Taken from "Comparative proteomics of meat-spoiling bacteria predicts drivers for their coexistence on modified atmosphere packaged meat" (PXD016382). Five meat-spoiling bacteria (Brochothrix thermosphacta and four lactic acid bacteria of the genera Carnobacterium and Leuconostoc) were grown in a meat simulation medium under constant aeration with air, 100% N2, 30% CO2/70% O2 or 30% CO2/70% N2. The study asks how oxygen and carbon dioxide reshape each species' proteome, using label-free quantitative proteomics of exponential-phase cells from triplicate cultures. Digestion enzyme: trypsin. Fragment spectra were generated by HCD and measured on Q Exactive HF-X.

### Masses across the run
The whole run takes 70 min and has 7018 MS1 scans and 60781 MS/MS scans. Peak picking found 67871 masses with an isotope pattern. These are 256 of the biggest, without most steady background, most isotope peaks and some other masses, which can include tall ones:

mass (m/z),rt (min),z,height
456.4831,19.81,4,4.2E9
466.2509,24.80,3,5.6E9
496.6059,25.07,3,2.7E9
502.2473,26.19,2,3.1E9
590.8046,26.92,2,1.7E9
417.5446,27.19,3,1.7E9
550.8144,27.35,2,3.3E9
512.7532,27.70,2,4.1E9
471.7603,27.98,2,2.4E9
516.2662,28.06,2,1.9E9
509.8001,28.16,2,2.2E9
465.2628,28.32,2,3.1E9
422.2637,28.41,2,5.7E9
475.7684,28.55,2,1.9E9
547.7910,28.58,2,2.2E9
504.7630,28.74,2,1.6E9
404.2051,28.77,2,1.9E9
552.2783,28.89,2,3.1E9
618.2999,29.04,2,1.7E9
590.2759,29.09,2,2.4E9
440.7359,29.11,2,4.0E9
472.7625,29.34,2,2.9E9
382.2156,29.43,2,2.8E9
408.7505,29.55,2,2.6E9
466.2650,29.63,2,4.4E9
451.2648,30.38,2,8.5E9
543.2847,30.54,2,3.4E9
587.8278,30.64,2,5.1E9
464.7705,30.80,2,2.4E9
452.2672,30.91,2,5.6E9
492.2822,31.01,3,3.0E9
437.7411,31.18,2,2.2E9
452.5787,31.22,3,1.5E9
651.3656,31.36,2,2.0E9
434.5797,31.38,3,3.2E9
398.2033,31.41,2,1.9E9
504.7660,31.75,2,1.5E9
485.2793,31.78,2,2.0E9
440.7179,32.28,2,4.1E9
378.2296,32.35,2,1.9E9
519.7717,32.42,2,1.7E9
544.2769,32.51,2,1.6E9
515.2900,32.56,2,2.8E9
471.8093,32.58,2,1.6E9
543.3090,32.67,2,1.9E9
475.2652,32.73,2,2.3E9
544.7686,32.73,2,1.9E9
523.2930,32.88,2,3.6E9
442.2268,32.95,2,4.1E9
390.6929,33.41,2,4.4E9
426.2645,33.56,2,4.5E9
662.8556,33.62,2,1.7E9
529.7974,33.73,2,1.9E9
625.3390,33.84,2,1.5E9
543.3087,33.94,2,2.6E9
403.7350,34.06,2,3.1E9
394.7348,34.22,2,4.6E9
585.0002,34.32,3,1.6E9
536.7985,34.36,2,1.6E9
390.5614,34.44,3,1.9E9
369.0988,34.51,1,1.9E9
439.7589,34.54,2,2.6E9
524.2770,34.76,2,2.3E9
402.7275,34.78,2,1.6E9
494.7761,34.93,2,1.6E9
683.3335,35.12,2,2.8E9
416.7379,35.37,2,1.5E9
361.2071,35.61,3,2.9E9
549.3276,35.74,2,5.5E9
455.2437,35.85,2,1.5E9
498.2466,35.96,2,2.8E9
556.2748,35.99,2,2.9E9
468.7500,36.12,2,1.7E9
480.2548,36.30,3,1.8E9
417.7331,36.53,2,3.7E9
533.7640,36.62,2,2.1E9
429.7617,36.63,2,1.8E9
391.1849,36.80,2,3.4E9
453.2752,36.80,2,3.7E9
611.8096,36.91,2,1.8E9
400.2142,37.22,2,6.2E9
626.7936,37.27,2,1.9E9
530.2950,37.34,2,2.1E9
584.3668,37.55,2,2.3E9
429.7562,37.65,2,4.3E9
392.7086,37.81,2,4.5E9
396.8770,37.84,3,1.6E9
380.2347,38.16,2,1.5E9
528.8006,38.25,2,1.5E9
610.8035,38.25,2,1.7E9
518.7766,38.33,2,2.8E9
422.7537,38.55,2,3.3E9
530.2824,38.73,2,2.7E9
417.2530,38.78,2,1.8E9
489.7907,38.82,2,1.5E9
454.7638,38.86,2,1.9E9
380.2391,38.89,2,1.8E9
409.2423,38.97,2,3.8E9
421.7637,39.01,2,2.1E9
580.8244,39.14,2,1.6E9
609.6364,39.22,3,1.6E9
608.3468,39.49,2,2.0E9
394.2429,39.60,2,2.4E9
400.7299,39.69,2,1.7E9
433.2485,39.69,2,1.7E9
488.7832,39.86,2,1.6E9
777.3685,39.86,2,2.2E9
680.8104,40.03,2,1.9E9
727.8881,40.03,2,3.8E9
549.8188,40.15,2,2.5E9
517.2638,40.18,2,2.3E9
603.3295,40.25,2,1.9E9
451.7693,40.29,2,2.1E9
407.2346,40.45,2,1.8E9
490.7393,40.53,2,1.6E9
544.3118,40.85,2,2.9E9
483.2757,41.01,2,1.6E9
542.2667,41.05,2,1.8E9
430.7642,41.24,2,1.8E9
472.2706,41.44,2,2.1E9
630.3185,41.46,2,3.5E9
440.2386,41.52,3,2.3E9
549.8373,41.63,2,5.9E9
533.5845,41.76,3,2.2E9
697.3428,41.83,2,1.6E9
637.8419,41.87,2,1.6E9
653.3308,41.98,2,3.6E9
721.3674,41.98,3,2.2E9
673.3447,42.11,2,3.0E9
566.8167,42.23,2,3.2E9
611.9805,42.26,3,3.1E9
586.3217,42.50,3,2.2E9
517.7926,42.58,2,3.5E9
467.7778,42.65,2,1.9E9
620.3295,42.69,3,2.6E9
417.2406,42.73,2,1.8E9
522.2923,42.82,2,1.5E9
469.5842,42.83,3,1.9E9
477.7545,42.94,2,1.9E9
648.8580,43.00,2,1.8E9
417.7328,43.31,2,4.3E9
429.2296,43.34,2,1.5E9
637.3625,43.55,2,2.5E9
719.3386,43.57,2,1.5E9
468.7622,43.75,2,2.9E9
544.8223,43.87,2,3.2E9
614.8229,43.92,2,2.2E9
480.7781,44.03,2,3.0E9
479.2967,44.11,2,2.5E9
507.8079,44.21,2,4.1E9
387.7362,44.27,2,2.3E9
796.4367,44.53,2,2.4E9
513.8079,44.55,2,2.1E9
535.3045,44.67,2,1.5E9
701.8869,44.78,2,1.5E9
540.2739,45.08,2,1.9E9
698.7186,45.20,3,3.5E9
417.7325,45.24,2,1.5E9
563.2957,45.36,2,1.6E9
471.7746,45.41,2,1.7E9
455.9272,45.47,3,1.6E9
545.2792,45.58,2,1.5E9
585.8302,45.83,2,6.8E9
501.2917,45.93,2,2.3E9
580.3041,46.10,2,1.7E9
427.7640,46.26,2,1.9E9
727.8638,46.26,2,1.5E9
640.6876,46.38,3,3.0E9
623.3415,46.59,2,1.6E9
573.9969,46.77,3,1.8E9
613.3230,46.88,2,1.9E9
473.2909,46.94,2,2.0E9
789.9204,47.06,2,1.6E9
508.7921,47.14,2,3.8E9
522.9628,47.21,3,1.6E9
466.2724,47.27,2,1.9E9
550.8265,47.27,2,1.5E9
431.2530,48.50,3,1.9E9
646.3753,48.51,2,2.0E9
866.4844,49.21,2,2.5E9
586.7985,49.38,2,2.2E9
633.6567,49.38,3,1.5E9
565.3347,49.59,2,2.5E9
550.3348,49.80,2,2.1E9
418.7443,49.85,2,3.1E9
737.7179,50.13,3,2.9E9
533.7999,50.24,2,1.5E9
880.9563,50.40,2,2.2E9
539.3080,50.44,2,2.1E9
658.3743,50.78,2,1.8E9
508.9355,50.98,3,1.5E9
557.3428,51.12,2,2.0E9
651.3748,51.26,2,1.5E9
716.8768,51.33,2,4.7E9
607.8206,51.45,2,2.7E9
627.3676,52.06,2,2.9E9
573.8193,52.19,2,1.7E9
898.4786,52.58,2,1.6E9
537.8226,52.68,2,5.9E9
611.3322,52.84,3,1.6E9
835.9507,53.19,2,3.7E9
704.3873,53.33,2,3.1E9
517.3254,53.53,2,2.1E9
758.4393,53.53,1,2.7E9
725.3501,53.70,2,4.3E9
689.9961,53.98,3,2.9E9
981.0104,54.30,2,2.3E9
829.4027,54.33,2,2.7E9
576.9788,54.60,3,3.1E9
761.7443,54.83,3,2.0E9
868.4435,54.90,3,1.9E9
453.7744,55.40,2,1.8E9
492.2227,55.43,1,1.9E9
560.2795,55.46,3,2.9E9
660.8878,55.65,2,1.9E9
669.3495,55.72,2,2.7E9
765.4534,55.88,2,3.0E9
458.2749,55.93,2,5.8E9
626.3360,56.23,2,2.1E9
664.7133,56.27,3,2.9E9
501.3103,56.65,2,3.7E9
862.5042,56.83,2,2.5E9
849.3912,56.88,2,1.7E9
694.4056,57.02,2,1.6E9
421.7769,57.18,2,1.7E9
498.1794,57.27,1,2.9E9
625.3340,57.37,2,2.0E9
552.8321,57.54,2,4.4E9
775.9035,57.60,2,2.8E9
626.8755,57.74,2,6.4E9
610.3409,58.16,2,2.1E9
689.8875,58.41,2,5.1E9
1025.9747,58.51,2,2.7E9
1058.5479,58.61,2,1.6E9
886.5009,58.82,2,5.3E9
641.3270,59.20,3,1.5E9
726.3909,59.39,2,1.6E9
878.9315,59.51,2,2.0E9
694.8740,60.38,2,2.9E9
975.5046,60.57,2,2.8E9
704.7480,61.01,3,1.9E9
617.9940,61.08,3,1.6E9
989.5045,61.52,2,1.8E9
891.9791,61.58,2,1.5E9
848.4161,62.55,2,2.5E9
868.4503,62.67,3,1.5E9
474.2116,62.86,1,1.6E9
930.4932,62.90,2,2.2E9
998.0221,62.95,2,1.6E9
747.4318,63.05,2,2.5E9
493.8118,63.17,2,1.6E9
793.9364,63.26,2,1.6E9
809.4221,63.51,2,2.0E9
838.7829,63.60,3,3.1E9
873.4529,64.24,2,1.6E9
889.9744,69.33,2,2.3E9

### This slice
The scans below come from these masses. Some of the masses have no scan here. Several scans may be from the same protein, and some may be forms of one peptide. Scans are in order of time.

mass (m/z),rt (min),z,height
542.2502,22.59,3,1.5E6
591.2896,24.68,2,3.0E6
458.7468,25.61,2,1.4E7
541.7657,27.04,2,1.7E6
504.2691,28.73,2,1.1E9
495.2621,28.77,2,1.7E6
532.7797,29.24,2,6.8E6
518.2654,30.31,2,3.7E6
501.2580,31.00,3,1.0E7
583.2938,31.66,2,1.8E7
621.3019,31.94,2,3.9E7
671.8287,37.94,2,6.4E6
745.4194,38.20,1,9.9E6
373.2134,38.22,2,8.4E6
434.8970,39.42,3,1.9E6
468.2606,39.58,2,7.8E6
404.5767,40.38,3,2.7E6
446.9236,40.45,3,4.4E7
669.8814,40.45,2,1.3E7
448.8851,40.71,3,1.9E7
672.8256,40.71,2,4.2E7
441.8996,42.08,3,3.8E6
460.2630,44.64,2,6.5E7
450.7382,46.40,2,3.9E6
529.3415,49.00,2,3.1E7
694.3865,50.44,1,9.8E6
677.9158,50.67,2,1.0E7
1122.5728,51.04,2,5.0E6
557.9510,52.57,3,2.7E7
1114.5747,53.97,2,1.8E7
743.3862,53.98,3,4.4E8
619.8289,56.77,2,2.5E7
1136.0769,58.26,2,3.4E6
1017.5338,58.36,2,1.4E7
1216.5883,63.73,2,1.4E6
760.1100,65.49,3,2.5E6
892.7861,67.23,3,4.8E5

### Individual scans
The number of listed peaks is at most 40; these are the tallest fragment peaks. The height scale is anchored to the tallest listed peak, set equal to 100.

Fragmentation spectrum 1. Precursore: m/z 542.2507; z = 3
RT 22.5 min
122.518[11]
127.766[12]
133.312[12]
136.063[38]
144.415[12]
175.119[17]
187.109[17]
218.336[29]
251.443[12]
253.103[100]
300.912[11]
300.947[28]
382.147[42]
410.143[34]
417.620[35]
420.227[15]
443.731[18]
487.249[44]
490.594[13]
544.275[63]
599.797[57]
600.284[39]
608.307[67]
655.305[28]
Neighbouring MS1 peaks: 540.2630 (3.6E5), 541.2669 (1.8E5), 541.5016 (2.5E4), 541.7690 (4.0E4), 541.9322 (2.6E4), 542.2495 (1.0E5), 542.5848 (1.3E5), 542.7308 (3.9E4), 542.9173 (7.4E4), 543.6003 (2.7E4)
Peptide matches: no peptide assigned

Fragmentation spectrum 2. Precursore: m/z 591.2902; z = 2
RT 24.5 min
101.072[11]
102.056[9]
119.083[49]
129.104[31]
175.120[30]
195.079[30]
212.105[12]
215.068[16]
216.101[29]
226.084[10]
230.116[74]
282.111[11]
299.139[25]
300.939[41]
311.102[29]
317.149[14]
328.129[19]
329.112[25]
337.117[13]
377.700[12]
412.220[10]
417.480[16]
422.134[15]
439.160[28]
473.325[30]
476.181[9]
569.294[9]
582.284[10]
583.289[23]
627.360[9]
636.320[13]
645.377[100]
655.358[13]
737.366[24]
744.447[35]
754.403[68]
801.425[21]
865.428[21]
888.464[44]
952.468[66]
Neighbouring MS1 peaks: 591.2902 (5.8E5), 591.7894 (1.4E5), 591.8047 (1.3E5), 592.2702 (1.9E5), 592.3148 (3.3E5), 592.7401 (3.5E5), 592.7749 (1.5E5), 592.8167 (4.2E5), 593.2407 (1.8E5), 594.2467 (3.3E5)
Peptide matches:
#1 TQSGATSLNM[+15.9949]R	very high, 99%
From: Transcriptional regulator (KII88_08535, A0AB35G0T2)
Annotation:
mz,ion
101.072,Q immonium
175.120,y1
212.105,b2-H2O
216.101,int(SGA)
230.116,b2
299.139,b3-H2O
317.149,b3
582.284,prec-H2O^2
636.320,y5
737.366,y6
801.425,y8-CH4SO
865.428,y8
888.464,y9-CH4SO
952.468,y9

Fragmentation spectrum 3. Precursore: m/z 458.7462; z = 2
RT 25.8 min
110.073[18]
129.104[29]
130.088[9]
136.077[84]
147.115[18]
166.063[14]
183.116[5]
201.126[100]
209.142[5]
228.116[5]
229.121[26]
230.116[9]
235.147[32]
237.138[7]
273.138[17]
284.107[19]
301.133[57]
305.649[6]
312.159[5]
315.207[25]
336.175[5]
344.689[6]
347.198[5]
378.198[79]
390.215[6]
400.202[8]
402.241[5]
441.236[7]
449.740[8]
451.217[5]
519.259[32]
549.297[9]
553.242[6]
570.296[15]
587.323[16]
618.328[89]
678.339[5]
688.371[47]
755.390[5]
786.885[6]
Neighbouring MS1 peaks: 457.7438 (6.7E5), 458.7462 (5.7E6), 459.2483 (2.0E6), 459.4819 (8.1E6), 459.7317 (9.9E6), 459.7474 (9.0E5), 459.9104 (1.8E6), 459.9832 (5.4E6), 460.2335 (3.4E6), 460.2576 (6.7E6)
Peptide matches:
#1 DLTQGSPAK	very high, 99%
From: Probable multidrug resistance protein NorM (KII88_07950, A0AB35G0Y1)
Annotation:
mz,ion
129.104,y1-H2O
130.088,y1-NH3
147.115,y1
201.126,a2
229.121,b2
312.159,b3-H2O
315.207,y3
336.175,y7-NH3^2
344.689,y7^2
402.241,y4
449.740,prec-H2O^2
570.296,y6-NH3
587.323,y6
688.371,y7

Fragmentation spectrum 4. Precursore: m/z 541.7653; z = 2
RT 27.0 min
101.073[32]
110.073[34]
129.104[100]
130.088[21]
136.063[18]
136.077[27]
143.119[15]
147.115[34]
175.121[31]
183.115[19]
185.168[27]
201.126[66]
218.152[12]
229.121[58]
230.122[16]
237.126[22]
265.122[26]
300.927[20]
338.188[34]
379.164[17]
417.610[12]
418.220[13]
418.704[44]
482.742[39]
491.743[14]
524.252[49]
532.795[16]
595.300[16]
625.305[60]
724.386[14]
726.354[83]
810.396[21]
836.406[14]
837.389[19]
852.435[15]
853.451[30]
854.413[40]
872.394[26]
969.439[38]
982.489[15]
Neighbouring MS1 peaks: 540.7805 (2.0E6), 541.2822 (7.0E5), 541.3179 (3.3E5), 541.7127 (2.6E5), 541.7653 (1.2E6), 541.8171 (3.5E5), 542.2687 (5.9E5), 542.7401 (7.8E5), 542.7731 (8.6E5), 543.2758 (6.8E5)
Peptide matches:
#1 LDQTTGEYR	very high, 99%
From: Large ribosomal subunit protein bL32 (rpmF, A0AB35FXS0)
Annotation:
mz,ion
101.073,Q immonium
136.077,Y immonium
175.121,y1
201.126,a2
229.121,b2
338.188,y2
418.704,y7-H2O^2
524.252,y4
625.305,y5
726.354,y6
836.406,y7-H2O
837.389,y7-NH3
854.413,y7
969.439,y8

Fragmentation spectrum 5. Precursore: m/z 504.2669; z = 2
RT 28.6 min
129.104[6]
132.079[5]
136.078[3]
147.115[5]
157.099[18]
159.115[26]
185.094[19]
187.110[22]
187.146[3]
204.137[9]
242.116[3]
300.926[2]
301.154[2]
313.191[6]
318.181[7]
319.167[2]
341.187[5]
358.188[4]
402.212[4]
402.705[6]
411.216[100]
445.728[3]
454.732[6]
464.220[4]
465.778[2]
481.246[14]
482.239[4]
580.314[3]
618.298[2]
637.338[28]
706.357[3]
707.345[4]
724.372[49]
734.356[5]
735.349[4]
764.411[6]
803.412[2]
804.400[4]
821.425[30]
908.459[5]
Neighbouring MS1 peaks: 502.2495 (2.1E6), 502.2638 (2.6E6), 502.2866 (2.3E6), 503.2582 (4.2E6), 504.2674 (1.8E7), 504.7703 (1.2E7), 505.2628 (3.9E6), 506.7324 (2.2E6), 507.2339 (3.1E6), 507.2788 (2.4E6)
Peptide matches:
#1 VSPSGVYNGK	very high, 99%
From: Large ribosomal subunit protein bL32 (rpmF, A0AB35FXS0)
Annotation:
mz,ion
129.104,y1-H2O
136.078,Y immonium
147.115,y1
157.099,int(GV)
159.115,a2
185.094,int(SP)
187.110,b2
204.137,y2
242.116,int(PSG)
301.154,y3-NH3
318.181,y3
341.187,int(PSGV)
402.212,y8-H2O^2
402.705,y8-NH3^2
411.216,y8^2
445.728,y9-H2O^2
454.732,y9^2
464.220,y4-NH3
481.246,y4
580.314,y5
618.298,int(PSGVYN)
637.338,y6
706.357,y7-H2O
707.345,y7-NH3
724.372,y7
803.412,y8-H2O
804.400,b8
821.425,y8
908.459,y9

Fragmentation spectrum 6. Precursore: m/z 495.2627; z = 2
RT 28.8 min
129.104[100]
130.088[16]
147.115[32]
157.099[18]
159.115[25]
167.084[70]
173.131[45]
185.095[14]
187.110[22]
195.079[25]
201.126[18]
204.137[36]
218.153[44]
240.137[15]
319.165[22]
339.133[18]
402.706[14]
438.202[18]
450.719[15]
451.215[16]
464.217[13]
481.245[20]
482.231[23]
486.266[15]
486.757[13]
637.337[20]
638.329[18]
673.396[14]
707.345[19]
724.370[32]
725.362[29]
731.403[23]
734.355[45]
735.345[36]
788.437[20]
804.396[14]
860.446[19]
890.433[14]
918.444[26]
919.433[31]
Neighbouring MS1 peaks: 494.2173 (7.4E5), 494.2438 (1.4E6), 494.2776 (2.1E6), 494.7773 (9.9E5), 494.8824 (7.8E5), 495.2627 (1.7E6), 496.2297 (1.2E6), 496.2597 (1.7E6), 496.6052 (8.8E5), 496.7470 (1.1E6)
Compared with scan 5, the neutral mass is about 18.01 Da lighter. Shared peaks include that scan's y1, y2, y4, y6 and y7.
Peptide matches:
#1 VS[-18.0106]PSGVYNGK	moderate, 70%
#2 VSPS[-18.0106]GVYNGK	very low, 10%
The site of the modification is ambiguous.
From: Large ribosomal subunit protein bL32 (rpmF, A0AB35FXS0), if the peptide is right
Annotation (best match):
mz,ion
129.104,y1-H2O
130.088,y1-NH3
147.115,y1
187.110,y2-NH3
204.137,y2
402.706,y8-NH3^2
464.217,y4-NH3
481.245,y4
637.337,y6
707.345,y7-NH3
724.370,y7
804.396,y8-NH3

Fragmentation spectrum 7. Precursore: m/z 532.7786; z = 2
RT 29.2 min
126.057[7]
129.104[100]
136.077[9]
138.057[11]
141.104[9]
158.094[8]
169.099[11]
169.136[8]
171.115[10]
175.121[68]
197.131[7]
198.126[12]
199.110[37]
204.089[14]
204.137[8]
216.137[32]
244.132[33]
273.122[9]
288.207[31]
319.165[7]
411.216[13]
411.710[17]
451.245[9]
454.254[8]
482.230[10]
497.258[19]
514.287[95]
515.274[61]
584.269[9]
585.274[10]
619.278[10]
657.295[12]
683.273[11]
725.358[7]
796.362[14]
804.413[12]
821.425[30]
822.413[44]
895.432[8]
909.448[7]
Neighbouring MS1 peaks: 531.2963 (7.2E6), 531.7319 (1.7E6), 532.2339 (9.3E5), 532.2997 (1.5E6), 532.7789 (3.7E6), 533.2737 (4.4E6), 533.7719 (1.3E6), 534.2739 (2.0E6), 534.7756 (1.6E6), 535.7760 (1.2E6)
Peptide matches:
#1 [+57.0215]-VSPSGVYNGK	very low, 35%
From: Large ribosomal subunit protein bL32 (rpmF, A0AB35FXS0), if the peptide is right
Annotation:
mz,ion
129.104,a1
136.077,Y immonium
204.137,y2
216.137,a2
244.132,b2
411.216,y8^2
821.425,y8

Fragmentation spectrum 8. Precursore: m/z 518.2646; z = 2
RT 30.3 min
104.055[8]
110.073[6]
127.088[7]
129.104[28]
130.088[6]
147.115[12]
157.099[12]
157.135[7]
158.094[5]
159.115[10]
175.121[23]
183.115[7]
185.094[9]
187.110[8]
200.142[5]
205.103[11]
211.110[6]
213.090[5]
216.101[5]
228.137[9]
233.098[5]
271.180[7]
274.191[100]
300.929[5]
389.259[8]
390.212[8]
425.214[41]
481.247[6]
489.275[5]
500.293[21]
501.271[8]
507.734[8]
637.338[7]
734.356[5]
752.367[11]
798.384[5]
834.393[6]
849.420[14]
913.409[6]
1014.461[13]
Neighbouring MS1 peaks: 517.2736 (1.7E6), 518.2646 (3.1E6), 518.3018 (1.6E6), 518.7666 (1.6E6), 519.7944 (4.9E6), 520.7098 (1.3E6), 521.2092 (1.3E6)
Relative to scan 5, this peptide measures about 28.00 Da heavier. Shared peaks include that scan's b2, y1, y4 and y6. Moved by the same mass, divided by the ion's charge: that scan's y7 to 752.367, y8 to 849.420, y8^2 to 425.214.
Peptide matches:
#1 VSPS[+27.9949]GVYNGK	high, 90%
From: Large ribosomal subunit protein bL32 (rpmF, A0AB35FXS0)
Annotation:
mz,ion
129.104,y1-H2O
130.088,y1-NH3
147.115,y1
159.115,a2
187.110,b2
425.214,y8^2
481.247,y4
637.338,y6
734.356,y7-H2O
752.367,y7
849.420,y8

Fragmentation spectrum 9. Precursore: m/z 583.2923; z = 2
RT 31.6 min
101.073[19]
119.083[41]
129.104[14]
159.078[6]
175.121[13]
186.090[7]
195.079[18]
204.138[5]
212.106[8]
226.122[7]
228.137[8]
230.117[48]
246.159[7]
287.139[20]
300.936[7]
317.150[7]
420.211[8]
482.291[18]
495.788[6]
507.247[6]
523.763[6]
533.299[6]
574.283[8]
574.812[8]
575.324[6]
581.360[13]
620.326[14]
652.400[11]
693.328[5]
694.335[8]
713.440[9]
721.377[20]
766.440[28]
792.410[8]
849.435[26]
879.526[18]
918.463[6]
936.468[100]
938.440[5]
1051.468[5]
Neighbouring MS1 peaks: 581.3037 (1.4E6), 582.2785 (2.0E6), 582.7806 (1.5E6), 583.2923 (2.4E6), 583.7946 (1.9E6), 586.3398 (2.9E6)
Compared with scan 2, this peptide measures about 16.00 Da lighter. Recurring here: that scan's b2, b3 and y1. Shifted by that mass: scan 2's y5 to 620.326, y6 to 721.377, y8 to 849.435, y9 to 936.468.
Peptide matches:
#1 TQSGATSLNMR	very high, 99%
From: Transcriptional regulator (KII88_08535, A0AB35G0T2)
Annotation:
mz,ion
101.073,Q immonium
175.121,y1
212.106,b2-H2O
228.137,int(LN)
230.117,b2
317.150,b3
420.211,y3
523.763,y10-H2O^2
574.283,prec-H2O^2
620.326,y5
721.377,y6
792.410,y7
849.435,y8
918.463,y9-H2O
936.468,y9

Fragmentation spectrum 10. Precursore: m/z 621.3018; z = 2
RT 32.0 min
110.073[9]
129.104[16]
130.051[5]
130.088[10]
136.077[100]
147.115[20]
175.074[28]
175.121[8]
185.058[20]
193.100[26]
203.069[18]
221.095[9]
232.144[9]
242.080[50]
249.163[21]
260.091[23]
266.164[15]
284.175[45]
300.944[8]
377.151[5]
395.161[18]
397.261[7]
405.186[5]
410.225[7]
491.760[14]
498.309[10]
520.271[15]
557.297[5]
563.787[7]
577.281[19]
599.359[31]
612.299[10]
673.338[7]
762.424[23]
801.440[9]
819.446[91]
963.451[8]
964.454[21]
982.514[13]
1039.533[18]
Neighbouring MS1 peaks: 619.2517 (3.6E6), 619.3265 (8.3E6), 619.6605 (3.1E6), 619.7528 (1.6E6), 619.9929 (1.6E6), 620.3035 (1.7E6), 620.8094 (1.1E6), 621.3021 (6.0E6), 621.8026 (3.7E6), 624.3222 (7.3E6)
Peptide matches:
#1 DSGYGYTTIHK	very high, 99%
From: Transcriptional regulator (KII88_08535, A0AB35G0T2)
Annotation:
mz,ion
110.073,H immonium
129.104,y1-H2O
130.088,y1-NH3
136.077,Y immonium
147.115,y1
175.074,a2
185.058,b2-H2O
193.100,int(GY-CO)
203.069,b2
221.095,int(GY)
242.080,b3-H2O
260.091,b3
266.164,y2-H2O
284.175,y2
397.261,y3
410.225,y7^2
491.760,y8^2
498.309,y4
520.271,y9^2
563.787,y10^2
599.359,y5
612.299,prec-H2O^2
762.424,y6
801.440,y7-H2O
819.446,y7
982.514,y8
1039.533,y9

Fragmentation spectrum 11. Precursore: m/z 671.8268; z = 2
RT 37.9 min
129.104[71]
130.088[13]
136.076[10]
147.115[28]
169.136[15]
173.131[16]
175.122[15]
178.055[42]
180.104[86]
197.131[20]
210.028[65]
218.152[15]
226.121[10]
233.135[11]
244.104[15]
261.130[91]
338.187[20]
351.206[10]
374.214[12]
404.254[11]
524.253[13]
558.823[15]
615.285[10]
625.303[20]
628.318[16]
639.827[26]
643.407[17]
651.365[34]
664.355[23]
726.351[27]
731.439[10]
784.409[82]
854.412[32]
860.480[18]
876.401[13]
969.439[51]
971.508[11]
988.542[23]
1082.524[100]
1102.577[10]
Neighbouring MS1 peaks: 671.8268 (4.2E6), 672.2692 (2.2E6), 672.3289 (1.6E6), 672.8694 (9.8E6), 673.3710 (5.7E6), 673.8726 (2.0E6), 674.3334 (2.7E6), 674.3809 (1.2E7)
Against scan 4, this peptide measures about 260.12 Da heavier. The peaks in common include scan 4's y1, y2, y4, y5, y6, y7 and y8.
Peptide matches:
#1 IM[+15.9949]LDQTTGEYR	very high, 99%
From: Large ribosomal subunit protein bL32 (rpmF, A0AB35FXS0)
Annotation:
mz,ion
136.076,Y immonium
175.122,y1
197.131,b2-CH4SO
233.135,a2
261.130,b2
338.187,y2
374.214,b3
524.253,y4
615.285,y10^2
625.303,y5
639.827,prec-CH4SO^2
726.351,y6
854.412,y7
969.439,y8
1082.524,y9

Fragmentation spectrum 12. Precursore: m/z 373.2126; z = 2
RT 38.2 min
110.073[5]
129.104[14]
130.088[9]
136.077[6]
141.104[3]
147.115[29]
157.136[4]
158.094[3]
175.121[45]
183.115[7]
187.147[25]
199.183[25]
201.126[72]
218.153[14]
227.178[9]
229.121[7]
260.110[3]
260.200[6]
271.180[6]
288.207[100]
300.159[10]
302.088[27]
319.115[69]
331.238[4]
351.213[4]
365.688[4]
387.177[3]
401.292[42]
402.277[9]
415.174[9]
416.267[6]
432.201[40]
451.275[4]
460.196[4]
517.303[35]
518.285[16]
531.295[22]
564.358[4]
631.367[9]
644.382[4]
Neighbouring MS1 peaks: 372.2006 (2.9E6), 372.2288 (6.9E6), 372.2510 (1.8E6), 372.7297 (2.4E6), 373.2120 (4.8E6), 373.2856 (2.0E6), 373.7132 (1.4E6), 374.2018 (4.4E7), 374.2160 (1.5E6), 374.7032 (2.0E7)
Peptide matches:
#1 DLDALAK	very high, 99%
From: Transcriptional regulator (KII88_08535, A0AB35G0T2)
Annotation:
mz,ion
129.104,y1-H2O
130.088,y1-NH3
147.115,y1
201.126,a2
218.153,y2
229.121,b2
300.159,int(LDA)
331.238,y3
402.277,y4
517.303,y5

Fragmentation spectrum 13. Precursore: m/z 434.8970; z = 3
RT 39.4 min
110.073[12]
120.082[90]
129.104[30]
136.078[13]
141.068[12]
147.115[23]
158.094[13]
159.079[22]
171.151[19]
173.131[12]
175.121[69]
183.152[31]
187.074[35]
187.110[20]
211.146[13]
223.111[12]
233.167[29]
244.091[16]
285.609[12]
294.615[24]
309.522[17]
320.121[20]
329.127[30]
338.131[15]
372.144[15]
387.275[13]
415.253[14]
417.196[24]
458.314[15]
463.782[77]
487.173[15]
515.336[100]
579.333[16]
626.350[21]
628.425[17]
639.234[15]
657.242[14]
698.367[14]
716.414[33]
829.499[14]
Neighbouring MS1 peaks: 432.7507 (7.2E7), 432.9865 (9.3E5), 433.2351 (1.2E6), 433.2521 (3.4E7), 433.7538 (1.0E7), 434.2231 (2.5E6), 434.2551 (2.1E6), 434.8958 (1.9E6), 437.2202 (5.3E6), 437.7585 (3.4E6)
Peptide matches:
#1 HN[-17.0265]HDTSLGAVLR	moderate, 70%
From: Uncharacterized protein (KII88_01555, A0AB35FXM3), if the peptide is right
Annotation:
mz,ion
110.073,H immonium
158.094,y1-NH3
175.121,y1
244.091,b4^2
285.609,b5-H2O^2
294.615,b5^2
329.127,b6-H2O^2
338.131,b6^2
372.144,b3
387.275,y3
458.314,y4
487.173,b4
515.336,y5
628.425,y6
657.242,b6-H2O

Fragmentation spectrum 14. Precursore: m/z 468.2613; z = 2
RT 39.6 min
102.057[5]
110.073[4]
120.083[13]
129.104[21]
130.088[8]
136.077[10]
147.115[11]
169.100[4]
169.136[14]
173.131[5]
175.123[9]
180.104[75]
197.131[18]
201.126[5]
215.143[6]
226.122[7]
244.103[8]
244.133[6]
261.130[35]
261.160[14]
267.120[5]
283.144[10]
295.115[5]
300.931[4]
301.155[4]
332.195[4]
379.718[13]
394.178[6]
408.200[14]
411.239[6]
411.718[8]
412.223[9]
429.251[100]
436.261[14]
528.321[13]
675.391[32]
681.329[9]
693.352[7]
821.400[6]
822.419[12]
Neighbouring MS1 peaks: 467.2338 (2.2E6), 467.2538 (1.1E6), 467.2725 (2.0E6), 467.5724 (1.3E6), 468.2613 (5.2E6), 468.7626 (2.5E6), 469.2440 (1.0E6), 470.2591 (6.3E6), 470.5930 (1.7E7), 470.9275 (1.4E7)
Peptide matches:
#1 LM[+15.9949]FVPANK	very high, 99%
From: Uncharacterized protein (KII88_01555, A0AB35FXM3)
Annotation:
mz,ion
120.083,F immonium
129.104,y1-H2O
130.088,y1-NH3
147.115,y1
169.100,int(PA)
197.131,b2-CH4SO
244.133,y2-NH3
261.130,b2
261.160,y2
267.120,int(M[+15.9949]F-CO)
283.144,int(PAN)
295.115,int(M[+15.9949]F)
332.195,y3
379.718,y7-CH4SO^2
408.200,b3
411.239,y4-H2O
411.718,y7^2
412.223,y4-NH3
429.251,y4
436.261,prec-CH4SO^2
528.321,y5
675.391,y6

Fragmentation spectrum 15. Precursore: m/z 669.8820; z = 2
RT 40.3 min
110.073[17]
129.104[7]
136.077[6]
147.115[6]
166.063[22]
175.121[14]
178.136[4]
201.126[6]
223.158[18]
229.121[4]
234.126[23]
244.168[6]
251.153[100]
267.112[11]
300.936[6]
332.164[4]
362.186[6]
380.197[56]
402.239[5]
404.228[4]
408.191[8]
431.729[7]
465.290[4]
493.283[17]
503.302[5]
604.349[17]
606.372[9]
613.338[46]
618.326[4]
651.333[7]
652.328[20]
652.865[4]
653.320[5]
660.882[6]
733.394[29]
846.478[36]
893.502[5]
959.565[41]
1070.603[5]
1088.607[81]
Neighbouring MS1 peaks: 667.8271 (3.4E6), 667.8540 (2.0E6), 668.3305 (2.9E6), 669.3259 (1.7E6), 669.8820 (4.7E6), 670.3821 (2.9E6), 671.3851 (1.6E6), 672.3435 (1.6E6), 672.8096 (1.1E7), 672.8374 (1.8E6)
Peptide matches:
#1 LHELLETVQTR	very high, 99%
From: Uncharacterized protein (KII88_01555, A0AB35FXM3)
Annotation:
mz,ion
110.073,H immonium
175.121,y1
201.126,int(TV)
223.158,a2
251.153,b2
267.112,int(HE)
362.186,b3-H2O
380.197,b3
404.228,y3
465.290,a4
493.283,b4
503.302,y4
604.349,y5
606.372,b5
613.338,y10^2
660.882,prec-H2O^2
733.394,y6
846.478,y7
959.565,y8
1070.603,y9-H2O
1088.607,y9

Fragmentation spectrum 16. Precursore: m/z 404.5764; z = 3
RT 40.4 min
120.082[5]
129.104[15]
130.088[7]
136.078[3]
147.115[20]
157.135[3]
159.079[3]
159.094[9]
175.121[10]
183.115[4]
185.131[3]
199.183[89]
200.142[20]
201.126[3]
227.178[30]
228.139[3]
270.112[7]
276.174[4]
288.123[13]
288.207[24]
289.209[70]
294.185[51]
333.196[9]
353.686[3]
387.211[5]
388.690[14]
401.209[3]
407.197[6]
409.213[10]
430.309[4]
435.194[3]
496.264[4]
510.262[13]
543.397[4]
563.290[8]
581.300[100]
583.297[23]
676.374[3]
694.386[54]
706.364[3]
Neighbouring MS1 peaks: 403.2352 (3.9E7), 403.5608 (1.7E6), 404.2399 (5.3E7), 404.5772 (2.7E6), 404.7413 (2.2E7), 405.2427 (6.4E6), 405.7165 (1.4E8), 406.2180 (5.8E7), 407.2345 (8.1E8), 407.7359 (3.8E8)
Peptide matches: unidentified

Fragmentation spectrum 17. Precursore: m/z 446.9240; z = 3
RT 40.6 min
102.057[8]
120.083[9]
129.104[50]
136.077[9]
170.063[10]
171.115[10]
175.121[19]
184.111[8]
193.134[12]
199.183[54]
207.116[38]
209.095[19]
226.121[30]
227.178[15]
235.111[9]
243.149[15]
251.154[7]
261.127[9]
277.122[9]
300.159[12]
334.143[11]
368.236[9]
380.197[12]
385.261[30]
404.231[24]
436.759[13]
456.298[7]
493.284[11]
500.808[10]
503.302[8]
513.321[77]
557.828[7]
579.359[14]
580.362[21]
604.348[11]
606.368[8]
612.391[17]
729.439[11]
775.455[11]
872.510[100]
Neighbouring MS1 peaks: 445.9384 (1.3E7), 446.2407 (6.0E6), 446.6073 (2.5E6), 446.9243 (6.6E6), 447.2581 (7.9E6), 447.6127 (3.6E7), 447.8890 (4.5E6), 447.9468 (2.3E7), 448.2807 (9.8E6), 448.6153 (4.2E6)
The same neutral mass as scan 15, in a different charge state and at about the same time. Shared peaks include scan 15's b2, b3, b4, b5, y1, y3, y4 and y5.
Peptide matches:
#1 LHELLETVQTR	very high, 99%
From: Uncharacterized protein (KII88_01555, A0AB35FXM3)
Annotation:
mz,ion
102.057,E immonium
175.121,y1
243.149,y4-H2O^2
251.154,b2
380.197,b3
404.231,y3
493.284,b4
503.302,y4
604.348,y5
606.368,b5
Likely interfering peptide: LLNKPYVGAPLR (3+), giving b2 227.178, y3 385.261, y4 456.298, y5 513.321, y6 612.391, b6 729.439, y7 775.455, y8 872.510

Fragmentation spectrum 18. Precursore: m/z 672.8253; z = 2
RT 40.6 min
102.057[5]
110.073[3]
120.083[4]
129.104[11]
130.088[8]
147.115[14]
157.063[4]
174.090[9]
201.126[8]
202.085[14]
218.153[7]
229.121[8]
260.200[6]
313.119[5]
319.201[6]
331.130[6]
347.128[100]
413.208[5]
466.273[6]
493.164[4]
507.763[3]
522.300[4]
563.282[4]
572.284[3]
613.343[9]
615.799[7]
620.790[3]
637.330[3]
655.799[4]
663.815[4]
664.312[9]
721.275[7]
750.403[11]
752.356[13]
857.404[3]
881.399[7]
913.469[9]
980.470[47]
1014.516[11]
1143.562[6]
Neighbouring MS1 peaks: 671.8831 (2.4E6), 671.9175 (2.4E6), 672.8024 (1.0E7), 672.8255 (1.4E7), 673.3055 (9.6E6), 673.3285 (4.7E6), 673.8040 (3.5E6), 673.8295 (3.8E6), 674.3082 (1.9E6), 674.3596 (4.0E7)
Peptide matches:
#1 NSETYHFFTAK	very high, 99%
From: Uncharacterized protein (KII88_01555, A0AB35FXM3)
Annotation:
mz,ion
102.057,E immonium
110.073,H immonium
120.083,F immonium
129.104,y1-H2O
130.088,y1-NH3
147.115,y1
174.090,a2
201.126,y2-NH3
202.085,b2
218.153,y2
313.119,b3-H2O
319.201,y3
331.130,b3
466.273,y4
507.763,y8^2
563.282,y9-H2O^2
572.284,y9^2
613.343,y5
615.799,y10^2
663.815,prec-H2O^2
664.312,prec-NH3^2
750.403,y6
913.469,y7
1014.516,y8
1143.562,y9

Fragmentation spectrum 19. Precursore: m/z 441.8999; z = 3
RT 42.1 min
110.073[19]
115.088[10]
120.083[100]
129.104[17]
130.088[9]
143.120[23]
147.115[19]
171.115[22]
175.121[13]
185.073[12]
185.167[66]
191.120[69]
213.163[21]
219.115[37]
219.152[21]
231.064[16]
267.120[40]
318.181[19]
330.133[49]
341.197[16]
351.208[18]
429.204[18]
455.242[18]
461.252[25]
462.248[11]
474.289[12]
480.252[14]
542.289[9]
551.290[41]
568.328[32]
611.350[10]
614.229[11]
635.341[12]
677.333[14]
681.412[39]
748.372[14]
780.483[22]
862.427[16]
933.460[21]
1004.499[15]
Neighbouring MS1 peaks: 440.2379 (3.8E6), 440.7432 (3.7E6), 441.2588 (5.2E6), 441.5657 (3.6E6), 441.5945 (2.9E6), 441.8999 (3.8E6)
Peptide matches: unidentified

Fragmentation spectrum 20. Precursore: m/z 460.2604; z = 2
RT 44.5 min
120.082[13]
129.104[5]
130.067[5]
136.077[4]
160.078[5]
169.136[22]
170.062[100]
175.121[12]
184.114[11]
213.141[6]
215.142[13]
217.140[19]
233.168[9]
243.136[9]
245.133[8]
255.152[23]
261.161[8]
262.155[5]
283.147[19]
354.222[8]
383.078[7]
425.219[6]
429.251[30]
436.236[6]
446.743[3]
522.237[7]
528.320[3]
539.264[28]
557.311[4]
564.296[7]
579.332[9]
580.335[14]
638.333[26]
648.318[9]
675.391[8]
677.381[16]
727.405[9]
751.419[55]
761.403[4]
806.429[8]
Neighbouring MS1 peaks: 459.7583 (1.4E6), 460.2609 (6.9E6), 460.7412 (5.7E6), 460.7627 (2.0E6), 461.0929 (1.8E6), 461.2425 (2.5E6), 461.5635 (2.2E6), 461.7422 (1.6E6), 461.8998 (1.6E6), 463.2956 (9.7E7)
Against scan 14, this peptide measures about 16.00 Da lighter. Recurring here: scan 14's y2, y4, y5 and y6. Moved by the same mass: that scan's b2 to 245.133.
Peptide matches:
#1 LMFVPANK	high, 90%
#2 LELQFNR	very low, 5%
The fragments do not clearly separate these candidates.
From: Uncharacterized protein (KII88_01555, A0AB35FXM3)
Annotation (best match):
mz,ion
120.082,F immonium
129.104,y1-H2O
217.140,a2
245.133,b2
261.161,y2
429.251,y4
528.320,y5
675.391,y6
806.429,y7

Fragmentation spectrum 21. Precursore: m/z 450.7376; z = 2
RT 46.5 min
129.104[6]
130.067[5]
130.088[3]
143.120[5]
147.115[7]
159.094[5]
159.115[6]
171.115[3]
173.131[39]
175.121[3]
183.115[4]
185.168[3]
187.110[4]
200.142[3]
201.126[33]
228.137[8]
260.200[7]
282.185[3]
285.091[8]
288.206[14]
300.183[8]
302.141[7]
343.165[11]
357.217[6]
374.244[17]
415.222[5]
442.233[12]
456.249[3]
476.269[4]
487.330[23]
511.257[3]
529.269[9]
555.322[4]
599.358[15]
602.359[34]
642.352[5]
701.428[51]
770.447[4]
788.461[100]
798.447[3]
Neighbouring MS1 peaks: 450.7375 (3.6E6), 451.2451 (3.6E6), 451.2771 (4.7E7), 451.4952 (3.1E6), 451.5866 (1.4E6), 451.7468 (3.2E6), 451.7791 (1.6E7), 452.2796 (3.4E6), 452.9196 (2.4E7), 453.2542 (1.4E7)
Peptide matches:
#1 WDPVDIR	high, 90%
From: Probable multidrug resistance protein NorM (KII88_07950, A0AB35G0Y1)
Annotation:
mz,ion
159.094,W immonium
175.121,y1
288.206,y2
300.183,y5^2
599.358,y5

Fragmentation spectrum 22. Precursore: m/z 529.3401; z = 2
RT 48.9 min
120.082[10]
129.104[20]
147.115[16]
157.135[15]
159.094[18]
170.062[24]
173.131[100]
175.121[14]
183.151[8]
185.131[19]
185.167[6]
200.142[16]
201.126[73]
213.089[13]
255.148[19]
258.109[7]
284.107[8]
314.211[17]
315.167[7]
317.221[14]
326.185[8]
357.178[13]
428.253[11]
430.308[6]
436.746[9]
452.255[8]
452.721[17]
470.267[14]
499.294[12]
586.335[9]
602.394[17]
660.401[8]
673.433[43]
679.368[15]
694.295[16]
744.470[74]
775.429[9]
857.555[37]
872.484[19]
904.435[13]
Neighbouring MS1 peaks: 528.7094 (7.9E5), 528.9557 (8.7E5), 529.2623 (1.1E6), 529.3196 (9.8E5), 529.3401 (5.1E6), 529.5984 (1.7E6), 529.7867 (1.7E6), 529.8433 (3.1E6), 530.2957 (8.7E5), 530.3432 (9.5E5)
Peptide matches:
#1 SLIAATAIAVK	very high, 99%
From: Uncharacterized protein (KII88_01555, A0AB35FXM3)
Annotation:
mz,ion
129.104,y1-H2O
147.115,y1
157.135,int(IA-CO)
173.131,a2
185.131,int(IA)
201.126,b2
314.211,b3
315.167,int(AATA)
317.221,y3
430.308,y4
602.394,y6
673.433,y7
744.470,y8
857.555,y9

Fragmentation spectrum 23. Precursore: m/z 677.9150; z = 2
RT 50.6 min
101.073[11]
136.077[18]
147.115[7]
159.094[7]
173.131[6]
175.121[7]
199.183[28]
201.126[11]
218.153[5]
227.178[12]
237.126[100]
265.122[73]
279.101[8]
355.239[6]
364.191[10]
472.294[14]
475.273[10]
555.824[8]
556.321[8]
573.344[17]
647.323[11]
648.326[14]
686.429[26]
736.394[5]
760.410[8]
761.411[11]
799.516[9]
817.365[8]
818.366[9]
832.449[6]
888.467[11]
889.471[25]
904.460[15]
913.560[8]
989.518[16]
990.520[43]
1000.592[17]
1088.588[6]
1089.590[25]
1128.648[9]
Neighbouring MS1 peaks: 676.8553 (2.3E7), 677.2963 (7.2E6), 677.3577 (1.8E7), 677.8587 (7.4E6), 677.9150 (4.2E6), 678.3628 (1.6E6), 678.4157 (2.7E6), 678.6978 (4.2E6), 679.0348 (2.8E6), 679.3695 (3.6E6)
Peptide matches:
#1 LIQSNIITPLSR	very high, 99%
From: Alpha/beta hydrolase (KIJ12_08920, A0A9Q3SWV8)
Annotation:
mz,ion
101.073,Q immonium
175.121,y1
199.183,a2
227.178,b2
355.239,b3
472.294,y4
555.824,y10-H2O^2
556.321,b5
573.344,y5
686.429,y6
799.516,y7
913.560,y8
1000.592,y9
1128.648,y10
Likely interfering peptide: TYVTGALGDWAAK (2+), giving y1 147.115, y2 218.153, b2 265.122, b3 364.191, y4 475.273, y6 647.323, y7 760.410, y9 888.467, y10 989.518, y11 1088.588

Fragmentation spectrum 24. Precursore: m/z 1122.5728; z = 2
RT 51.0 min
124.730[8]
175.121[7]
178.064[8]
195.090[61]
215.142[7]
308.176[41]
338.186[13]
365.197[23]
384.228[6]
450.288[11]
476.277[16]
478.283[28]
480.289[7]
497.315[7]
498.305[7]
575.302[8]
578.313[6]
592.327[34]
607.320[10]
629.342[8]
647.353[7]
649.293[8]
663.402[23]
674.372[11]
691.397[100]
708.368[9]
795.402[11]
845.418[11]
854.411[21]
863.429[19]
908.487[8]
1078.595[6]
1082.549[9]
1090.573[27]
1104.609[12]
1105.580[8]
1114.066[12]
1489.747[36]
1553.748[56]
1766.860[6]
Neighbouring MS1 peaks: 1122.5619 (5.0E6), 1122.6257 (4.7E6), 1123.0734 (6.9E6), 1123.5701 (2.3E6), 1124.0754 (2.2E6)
Compared with scan 11, the neutral mass is about 901.49 Da heavier. Recurring here: that scan's y1, y2 and y7.
Peptide matches:
#1 GHIGLNVPNIM[+15.9949]LDQTTGEYR	high, 90%
From: Large ribosomal subunit protein bL32 (rpmF, A0AB35FXS0)
Annotation:
mz,ion
175.121,y1
195.090,b2
308.176,b3
338.186,y2
365.197,b4
384.228,int(GLNV)
450.288,a5
478.283,b5
575.302,b6-NH3
592.327,b6
663.402,a7
674.372,b7-NH3
691.397,b7
854.411,y7
1090.573,prec-CH4SO^2
1114.066,prec-NH3^2
1489.747,y13-CH4SO
1553.748,y13
1766.860,y15

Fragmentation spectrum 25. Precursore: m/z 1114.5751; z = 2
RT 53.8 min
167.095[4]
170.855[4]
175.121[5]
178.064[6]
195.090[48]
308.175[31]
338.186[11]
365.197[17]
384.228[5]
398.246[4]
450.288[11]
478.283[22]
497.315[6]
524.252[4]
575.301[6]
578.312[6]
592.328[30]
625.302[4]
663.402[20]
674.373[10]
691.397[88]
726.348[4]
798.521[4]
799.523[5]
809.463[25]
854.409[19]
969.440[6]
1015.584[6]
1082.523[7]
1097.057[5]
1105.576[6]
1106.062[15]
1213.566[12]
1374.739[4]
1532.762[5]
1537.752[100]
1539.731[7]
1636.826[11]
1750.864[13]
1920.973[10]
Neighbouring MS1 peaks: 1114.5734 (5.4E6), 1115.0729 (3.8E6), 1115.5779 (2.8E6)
Against scan 24, the neutral mass is about 16.00 Da lighter. Recurring here: that scan's b3, b4, b5, b6, b7, y1, y2 and y7. Moved by the same mass: scan 24's y13 to 1537.752, y15 to 1750.864.
Peptide matches:
#1 GHIGLNVPNIMLDQTTGEYR	very high, 99%
From: Large ribosomal subunit protein bL32 (rpmF, A0AB35FXS0)
Annotation:
mz,ion
167.095,a2
175.121,y1
195.090,b2
308.175,b3
338.186,y2
365.197,b4
384.228,int(GLNV)
398.246,int(IGLN)
450.288,a5
478.283,b5
524.252,y4
575.301,b6-NH3
592.328,b6
625.302,y5
663.402,a7
674.373,b7-NH3
691.397,b7
726.348,y6
854.409,y7
969.440,y8
1015.584,b10
1082.523,y9
1105.576,prec-H2O^2
1106.062,prec-NH3^2
1213.566,y10
1374.739,b13
1537.752,y13
1636.826,y14
1750.864,y15
1920.973,y17

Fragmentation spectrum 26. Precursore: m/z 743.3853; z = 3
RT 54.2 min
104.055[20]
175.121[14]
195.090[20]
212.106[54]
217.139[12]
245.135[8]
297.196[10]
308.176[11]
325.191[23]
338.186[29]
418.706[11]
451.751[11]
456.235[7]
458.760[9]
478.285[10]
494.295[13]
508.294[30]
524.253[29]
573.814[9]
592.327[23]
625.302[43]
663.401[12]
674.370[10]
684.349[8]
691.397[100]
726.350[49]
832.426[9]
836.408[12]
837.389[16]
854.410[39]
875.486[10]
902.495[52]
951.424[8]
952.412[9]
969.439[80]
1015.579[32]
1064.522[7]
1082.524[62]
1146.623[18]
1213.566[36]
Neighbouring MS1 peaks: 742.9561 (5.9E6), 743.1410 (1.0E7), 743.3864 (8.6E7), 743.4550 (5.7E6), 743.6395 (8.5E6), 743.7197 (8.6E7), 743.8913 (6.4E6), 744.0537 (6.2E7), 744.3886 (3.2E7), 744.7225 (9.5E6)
Same neutral mass as scan 25, at another charge and at about the same time. The peaks in common include that scan's y2, y4, y5, y6, y7, y8, y9 and y10.
Peptide matches:
#1 GHIGLNVPNIMLDQTTGEYR	very high, 99%
From: Large ribosomal subunit protein bL32 (rpmF, A0AB35FXS0)
Annotation:
mz,ion
104.055,M immonium
175.121,y1
195.090,b2
212.106,int(PN)
217.139,int(IM-CO)
245.135,int(IM)
308.176,b3
325.191,int(PNI)
338.186,y2
418.706,y7-H2O^2
451.751,b9^2
456.235,int(PNIM)
478.285,b5
508.294,b10^2
524.253,y4
573.814,b11^2
592.327,b6
625.302,y5
663.401,a7
674.370,b7-NH3
684.349,int(PNIMLD)
691.397,b7
726.350,y6
837.389,y7-NH3
854.410,y7
902.495,b9
951.424,y8-H2O
952.412,y8-NH3
969.439,y8
1015.579,b10
1064.522,y9-H2O
1082.524,y9
1146.623,b11
1213.566,y10

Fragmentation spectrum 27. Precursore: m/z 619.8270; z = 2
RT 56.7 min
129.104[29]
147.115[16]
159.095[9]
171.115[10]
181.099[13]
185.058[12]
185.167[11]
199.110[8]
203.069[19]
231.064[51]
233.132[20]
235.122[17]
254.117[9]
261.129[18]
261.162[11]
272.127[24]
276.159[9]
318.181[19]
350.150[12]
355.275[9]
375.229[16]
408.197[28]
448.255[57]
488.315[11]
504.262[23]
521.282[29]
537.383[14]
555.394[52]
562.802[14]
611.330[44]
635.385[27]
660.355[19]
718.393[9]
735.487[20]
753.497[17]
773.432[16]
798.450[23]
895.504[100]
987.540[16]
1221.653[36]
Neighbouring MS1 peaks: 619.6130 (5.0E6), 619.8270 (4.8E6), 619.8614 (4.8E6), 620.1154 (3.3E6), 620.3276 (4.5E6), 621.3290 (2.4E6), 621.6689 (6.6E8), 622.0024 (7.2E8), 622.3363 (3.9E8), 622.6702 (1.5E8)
Peptide matches:
#1 DDLPYFLVEK	very high, 99%
From: Uncharacterized protein (KII88_01555, A0AB35FXM3)
Annotation:
mz,ion
129.104,y1-H2O
147.115,y1
203.069,a2
231.064,b2
276.159,y2
375.229,y3
408.197,int(PYF)
448.255,y7^2
488.315,y4
521.282,int(LPYF)
635.385,y5
798.450,y6
895.504,y7
Likely interfering peptide: KLITVPTVSTTIPHDVLGVWGGGK (4+), giving y4 318.181, b3 355.275, y5 504.262, b5 555.394, y7 660.355, b7 753.497, y10 987.540, y12 1221.653

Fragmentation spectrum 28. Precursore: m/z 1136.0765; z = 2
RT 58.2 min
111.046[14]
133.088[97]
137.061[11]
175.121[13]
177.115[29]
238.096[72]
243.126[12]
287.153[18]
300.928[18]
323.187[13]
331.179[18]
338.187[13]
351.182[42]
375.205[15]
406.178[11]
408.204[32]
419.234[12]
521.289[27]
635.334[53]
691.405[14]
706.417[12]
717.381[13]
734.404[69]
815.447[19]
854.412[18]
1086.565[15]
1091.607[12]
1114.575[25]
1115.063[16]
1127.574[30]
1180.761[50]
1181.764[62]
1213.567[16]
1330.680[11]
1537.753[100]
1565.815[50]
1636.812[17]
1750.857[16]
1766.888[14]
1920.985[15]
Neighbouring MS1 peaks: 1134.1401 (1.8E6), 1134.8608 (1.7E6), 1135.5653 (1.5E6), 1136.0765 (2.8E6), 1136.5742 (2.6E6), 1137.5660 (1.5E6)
Relative to scan 25, this peptide measures about 43.00 Da heavier. The peaks in common include scan 25's y1, y2, y7, y10, y13, y14, y15 and y17. Shifted by that mass: that scan's b2 to 238.096, b3 to 351.182, b4 to 408.204, b5 to 521.289, b6 to 635.334.
Peptide matches:
#1 [+43.0058]-GHIGLNVPNIMLDQTTGEYR	high, 85%
From: Large ribosomal subunit protein bL32 (rpmF, A0AB35FXS0)
Annotation:
mz,ion
175.121,y1
238.096,b2
323.187,a3
338.187,y2
351.182,b3
408.204,b4
521.289,b5
635.334,b6
717.381,b7-NH3
734.404,b7
854.412,y7
1127.574,prec-NH3^2
1213.567,y10
1537.753,y13
1636.812,y14
1750.857,y15
1920.985,y17

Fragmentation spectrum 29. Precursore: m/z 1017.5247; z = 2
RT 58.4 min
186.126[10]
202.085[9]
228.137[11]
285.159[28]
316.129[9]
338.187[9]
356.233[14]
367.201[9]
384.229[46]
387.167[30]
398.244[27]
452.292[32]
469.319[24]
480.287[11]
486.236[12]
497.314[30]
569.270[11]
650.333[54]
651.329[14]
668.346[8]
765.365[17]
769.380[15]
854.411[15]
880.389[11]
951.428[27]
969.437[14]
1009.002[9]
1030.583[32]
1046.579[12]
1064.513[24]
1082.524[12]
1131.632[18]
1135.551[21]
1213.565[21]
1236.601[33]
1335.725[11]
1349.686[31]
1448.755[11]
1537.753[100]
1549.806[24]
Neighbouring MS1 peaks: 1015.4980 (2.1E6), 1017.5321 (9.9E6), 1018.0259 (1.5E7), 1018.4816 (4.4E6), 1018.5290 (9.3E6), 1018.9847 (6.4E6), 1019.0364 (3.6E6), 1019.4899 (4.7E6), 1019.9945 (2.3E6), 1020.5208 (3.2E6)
Against scan 26, this peptide measures about 194.10 Da lighter. Recurring here: scan 26's y2, y7, y8, y9 and y10.
Peptide matches:
#1 IGLNVPNIMLDQTTGEYR	high, 90%
From: Large ribosomal subunit protein bL32 (rpmF, A0AB35FXS0)
Annotation:
mz,ion
285.159,int(GLN)
338.187,y2
384.229,int(GLNV)
398.244,b4
469.319,a5
480.287,b5-NH3
497.314,b5
769.380,y13^2
854.411,y7
951.428,y8-H2O
969.437,y8
1064.513,y9-H2O
1082.524,y9
1213.565,y10
1537.753,y13

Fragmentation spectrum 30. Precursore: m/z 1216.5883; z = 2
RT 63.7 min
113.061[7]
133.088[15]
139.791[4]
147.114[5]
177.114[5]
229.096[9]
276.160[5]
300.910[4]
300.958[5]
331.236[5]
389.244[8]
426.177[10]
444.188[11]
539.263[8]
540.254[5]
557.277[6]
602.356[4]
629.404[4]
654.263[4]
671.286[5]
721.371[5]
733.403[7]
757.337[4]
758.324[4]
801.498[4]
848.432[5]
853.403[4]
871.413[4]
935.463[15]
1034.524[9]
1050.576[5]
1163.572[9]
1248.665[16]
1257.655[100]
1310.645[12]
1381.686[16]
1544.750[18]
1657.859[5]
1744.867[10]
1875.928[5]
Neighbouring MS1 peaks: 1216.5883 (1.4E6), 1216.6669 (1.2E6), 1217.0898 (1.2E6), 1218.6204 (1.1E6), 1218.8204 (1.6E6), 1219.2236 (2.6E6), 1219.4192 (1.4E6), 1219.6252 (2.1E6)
Peptide matches:
#1 NNNTLMSLYAFEVSDMNVIEK	very high, 99%
From: Uncharacterized protein (KII88_01555, A0AB35FXM3)
Annotation:
mz,ion
147.114,y1
229.096,b2
276.160,y2
389.244,y3
426.177,b4-H2O
444.188,b4
539.263,b5-H2O
540.254,b5-NH3
557.277,b5
602.356,y5
671.286,b6-NH3
733.403,y6
757.337,b7-H2O
758.324,b7-NH3
848.432,y7
871.413,b8-NH3
935.463,y8
1034.524,y9
1163.572,y10
1310.645,y11
1381.686,y12
1544.750,y13
1744.867,y15
1875.928,y16

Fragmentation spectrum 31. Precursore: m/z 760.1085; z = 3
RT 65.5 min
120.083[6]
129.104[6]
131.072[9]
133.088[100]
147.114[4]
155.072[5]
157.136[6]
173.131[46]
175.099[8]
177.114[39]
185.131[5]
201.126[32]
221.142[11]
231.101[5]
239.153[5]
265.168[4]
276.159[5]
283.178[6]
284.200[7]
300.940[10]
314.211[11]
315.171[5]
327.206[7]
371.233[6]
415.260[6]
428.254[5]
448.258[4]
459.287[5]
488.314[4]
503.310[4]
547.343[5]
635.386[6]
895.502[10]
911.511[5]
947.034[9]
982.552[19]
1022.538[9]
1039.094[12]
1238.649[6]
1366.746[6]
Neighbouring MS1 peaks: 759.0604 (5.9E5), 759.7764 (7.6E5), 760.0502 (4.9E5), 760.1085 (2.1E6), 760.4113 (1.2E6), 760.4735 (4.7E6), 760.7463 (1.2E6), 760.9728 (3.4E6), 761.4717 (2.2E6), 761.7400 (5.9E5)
Peptide matches:
#1 SLIAATAIAVKDDLPYFLVEK with an M+1 precursor	very high, 99%
From: Uncharacterized protein (KII88_01555, A0AB35FXM3)
Annotation:
mz,ion
120.083,F immonium
129.104,y1-H2O
147.114,y1
157.136,int(IA-CO)
173.131,a2
185.131,int(IA)
201.126,b2
276.159,y2
284.200,int(IAV)
314.211,b3
315.171,int(AATA)
448.258,y7^2
488.314,y4
635.386,y5
895.502,y7
911.511,y16^2
947.034,y17^2
982.552,y18^2
1039.094,y19^2
1238.649,y10
1366.746,y11

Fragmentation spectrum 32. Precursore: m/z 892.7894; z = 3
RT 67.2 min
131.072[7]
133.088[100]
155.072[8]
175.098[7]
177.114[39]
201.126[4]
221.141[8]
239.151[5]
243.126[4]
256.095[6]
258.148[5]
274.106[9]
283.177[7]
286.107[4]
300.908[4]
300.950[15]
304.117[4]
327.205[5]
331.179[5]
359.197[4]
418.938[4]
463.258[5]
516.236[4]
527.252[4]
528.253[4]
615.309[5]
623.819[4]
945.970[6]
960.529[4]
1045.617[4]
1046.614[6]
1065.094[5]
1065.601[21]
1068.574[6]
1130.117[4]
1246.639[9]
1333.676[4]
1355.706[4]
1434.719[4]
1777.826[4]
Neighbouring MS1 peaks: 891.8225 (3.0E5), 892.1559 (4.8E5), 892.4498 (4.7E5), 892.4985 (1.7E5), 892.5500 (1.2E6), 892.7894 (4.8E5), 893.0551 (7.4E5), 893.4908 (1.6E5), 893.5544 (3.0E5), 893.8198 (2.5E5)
Peptide matches: not identified

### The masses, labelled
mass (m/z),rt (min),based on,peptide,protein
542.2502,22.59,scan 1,unassigned,-
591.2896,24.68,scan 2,TQSGATSLNM[+15.9949]R,Transcriptional regulator (A0AB35G0T2)
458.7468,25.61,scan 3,DLTQGSPAK,Probable multidrug resistance protein NorM (A0AB35G0Y1)
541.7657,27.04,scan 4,LDQTTGEYR,rpmF
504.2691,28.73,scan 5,VSPSGVYNGK,rpmF
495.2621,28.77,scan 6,VS[-18.0106]PSGVYNGK (uncertain),"rpmF, if the peptide is right"
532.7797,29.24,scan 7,[+57.0215]-VSPSGVYNGK (only a guess),"rpmF, if the peptide is right"
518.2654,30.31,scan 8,VSPS[+27.9949]GVYNGK,rpmF
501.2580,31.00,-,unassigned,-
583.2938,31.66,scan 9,TQSGATSLNMR,Transcriptional regulator (A0AB35G0T2)
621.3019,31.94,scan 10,DSGYGYTTIHK,Transcriptional regulator (A0AB35G0T2)
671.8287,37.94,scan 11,IM[+15.9949]LDQTTGEYR,rpmF
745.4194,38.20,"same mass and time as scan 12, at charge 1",DLDALAK,Transcriptional regulator (A0AB35G0T2)
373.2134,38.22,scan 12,DLDALAK,Transcriptional regulator (A0AB35G0T2)
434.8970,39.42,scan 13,HN[-17.0265]HDTSLGAVLR (uncertain),"Uncharacterized protein (A0AB35FXM3), if the peptide is right"
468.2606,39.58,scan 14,LM[+15.9949]FVPANK,Uncharacterized protein (A0AB35FXM3)
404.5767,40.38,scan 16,unassigned,-
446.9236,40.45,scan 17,LHELLETVQTR,Uncharacterized protein (A0AB35FXM3)
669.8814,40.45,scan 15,LHELLETVQTR,Uncharacterized protein (A0AB35FXM3)
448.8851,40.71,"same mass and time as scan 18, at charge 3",NSETYHFFTAK,Uncharacterized protein (A0AB35FXM3)
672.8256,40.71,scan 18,NSETYHFFTAK,Uncharacterized protein (A0AB35FXM3)
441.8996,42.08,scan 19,unassigned,-
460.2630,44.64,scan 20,LMFVPANK,Uncharacterized protein (A0AB35FXM3)
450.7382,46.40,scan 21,WDPVDIR,Probable multidrug resistance protein NorM (A0AB35G0Y1)
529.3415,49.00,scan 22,SLIAATAIAVK,Uncharacterized protein (A0AB35FXM3)
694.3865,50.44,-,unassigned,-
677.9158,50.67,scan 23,LIQSNIITPLSR,Alpha/beta hydrolase (A0A9Q3SWV8)
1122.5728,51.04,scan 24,GHIGLNVPNIM[+15.9949]LDQTTGEYR,rpmF
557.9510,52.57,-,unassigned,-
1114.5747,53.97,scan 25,GHIGLNVPNIMLDQTTGEYR,rpmF
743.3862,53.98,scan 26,GHIGLNVPNIMLDQTTGEYR,rpmF
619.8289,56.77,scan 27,DDLPYFLVEK,Uncharacterized protein (A0AB35FXM3)
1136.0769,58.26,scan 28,[+43.0058]-GHIGLNVPNIMLDQTTGEYR,rpmF
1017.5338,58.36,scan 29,IGLNVPNIMLDQTTGEYR,rpmF
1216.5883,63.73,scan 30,NNNTLMSLYAFEVSDMNVIEK,Uncharacterized protein (A0AB35FXM3)
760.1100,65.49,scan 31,SLIAATAIAVKDDLPYFLVEK with an M+1 precursor,Uncharacterized protein (A0AB35FXM3)
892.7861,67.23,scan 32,unassigned,-

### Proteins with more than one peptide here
- Scans 2, 9, 10 and 12: 3 peptides of Transcriptional regulator (KII88_08535, A0AB35G0T2). These scans cover residues 22-32 and 37-54 of its 77 residues.
- Scans 3 and 21: 2 peptides of Probable multidrug resistance protein NorM (KII88_07950, A0AB35G0Y1). These scans cover residues 3-11 and 227-233 of its 450 residues.
- Scans 4, 5, 8, 11, 24, 25, 26, 28 and 29: 5 peptides of Large ribosomal subunit protein bL32 (rpmF, A0AB35FXS0). These scans cover residues 18-37 and 42-51 of its 57 residues. Scans 6 and 7 may belong here too.
- Scans 14, 15, 17, 18, 20, 22, 27, 30 and 31: 7 peptides of Uncharacterized protein (KII88_01555, A0AB35FXM3). These scans cover residues 2-33, 71-91 and 97-115 of its 122 residues. Scan 13 may belong here too.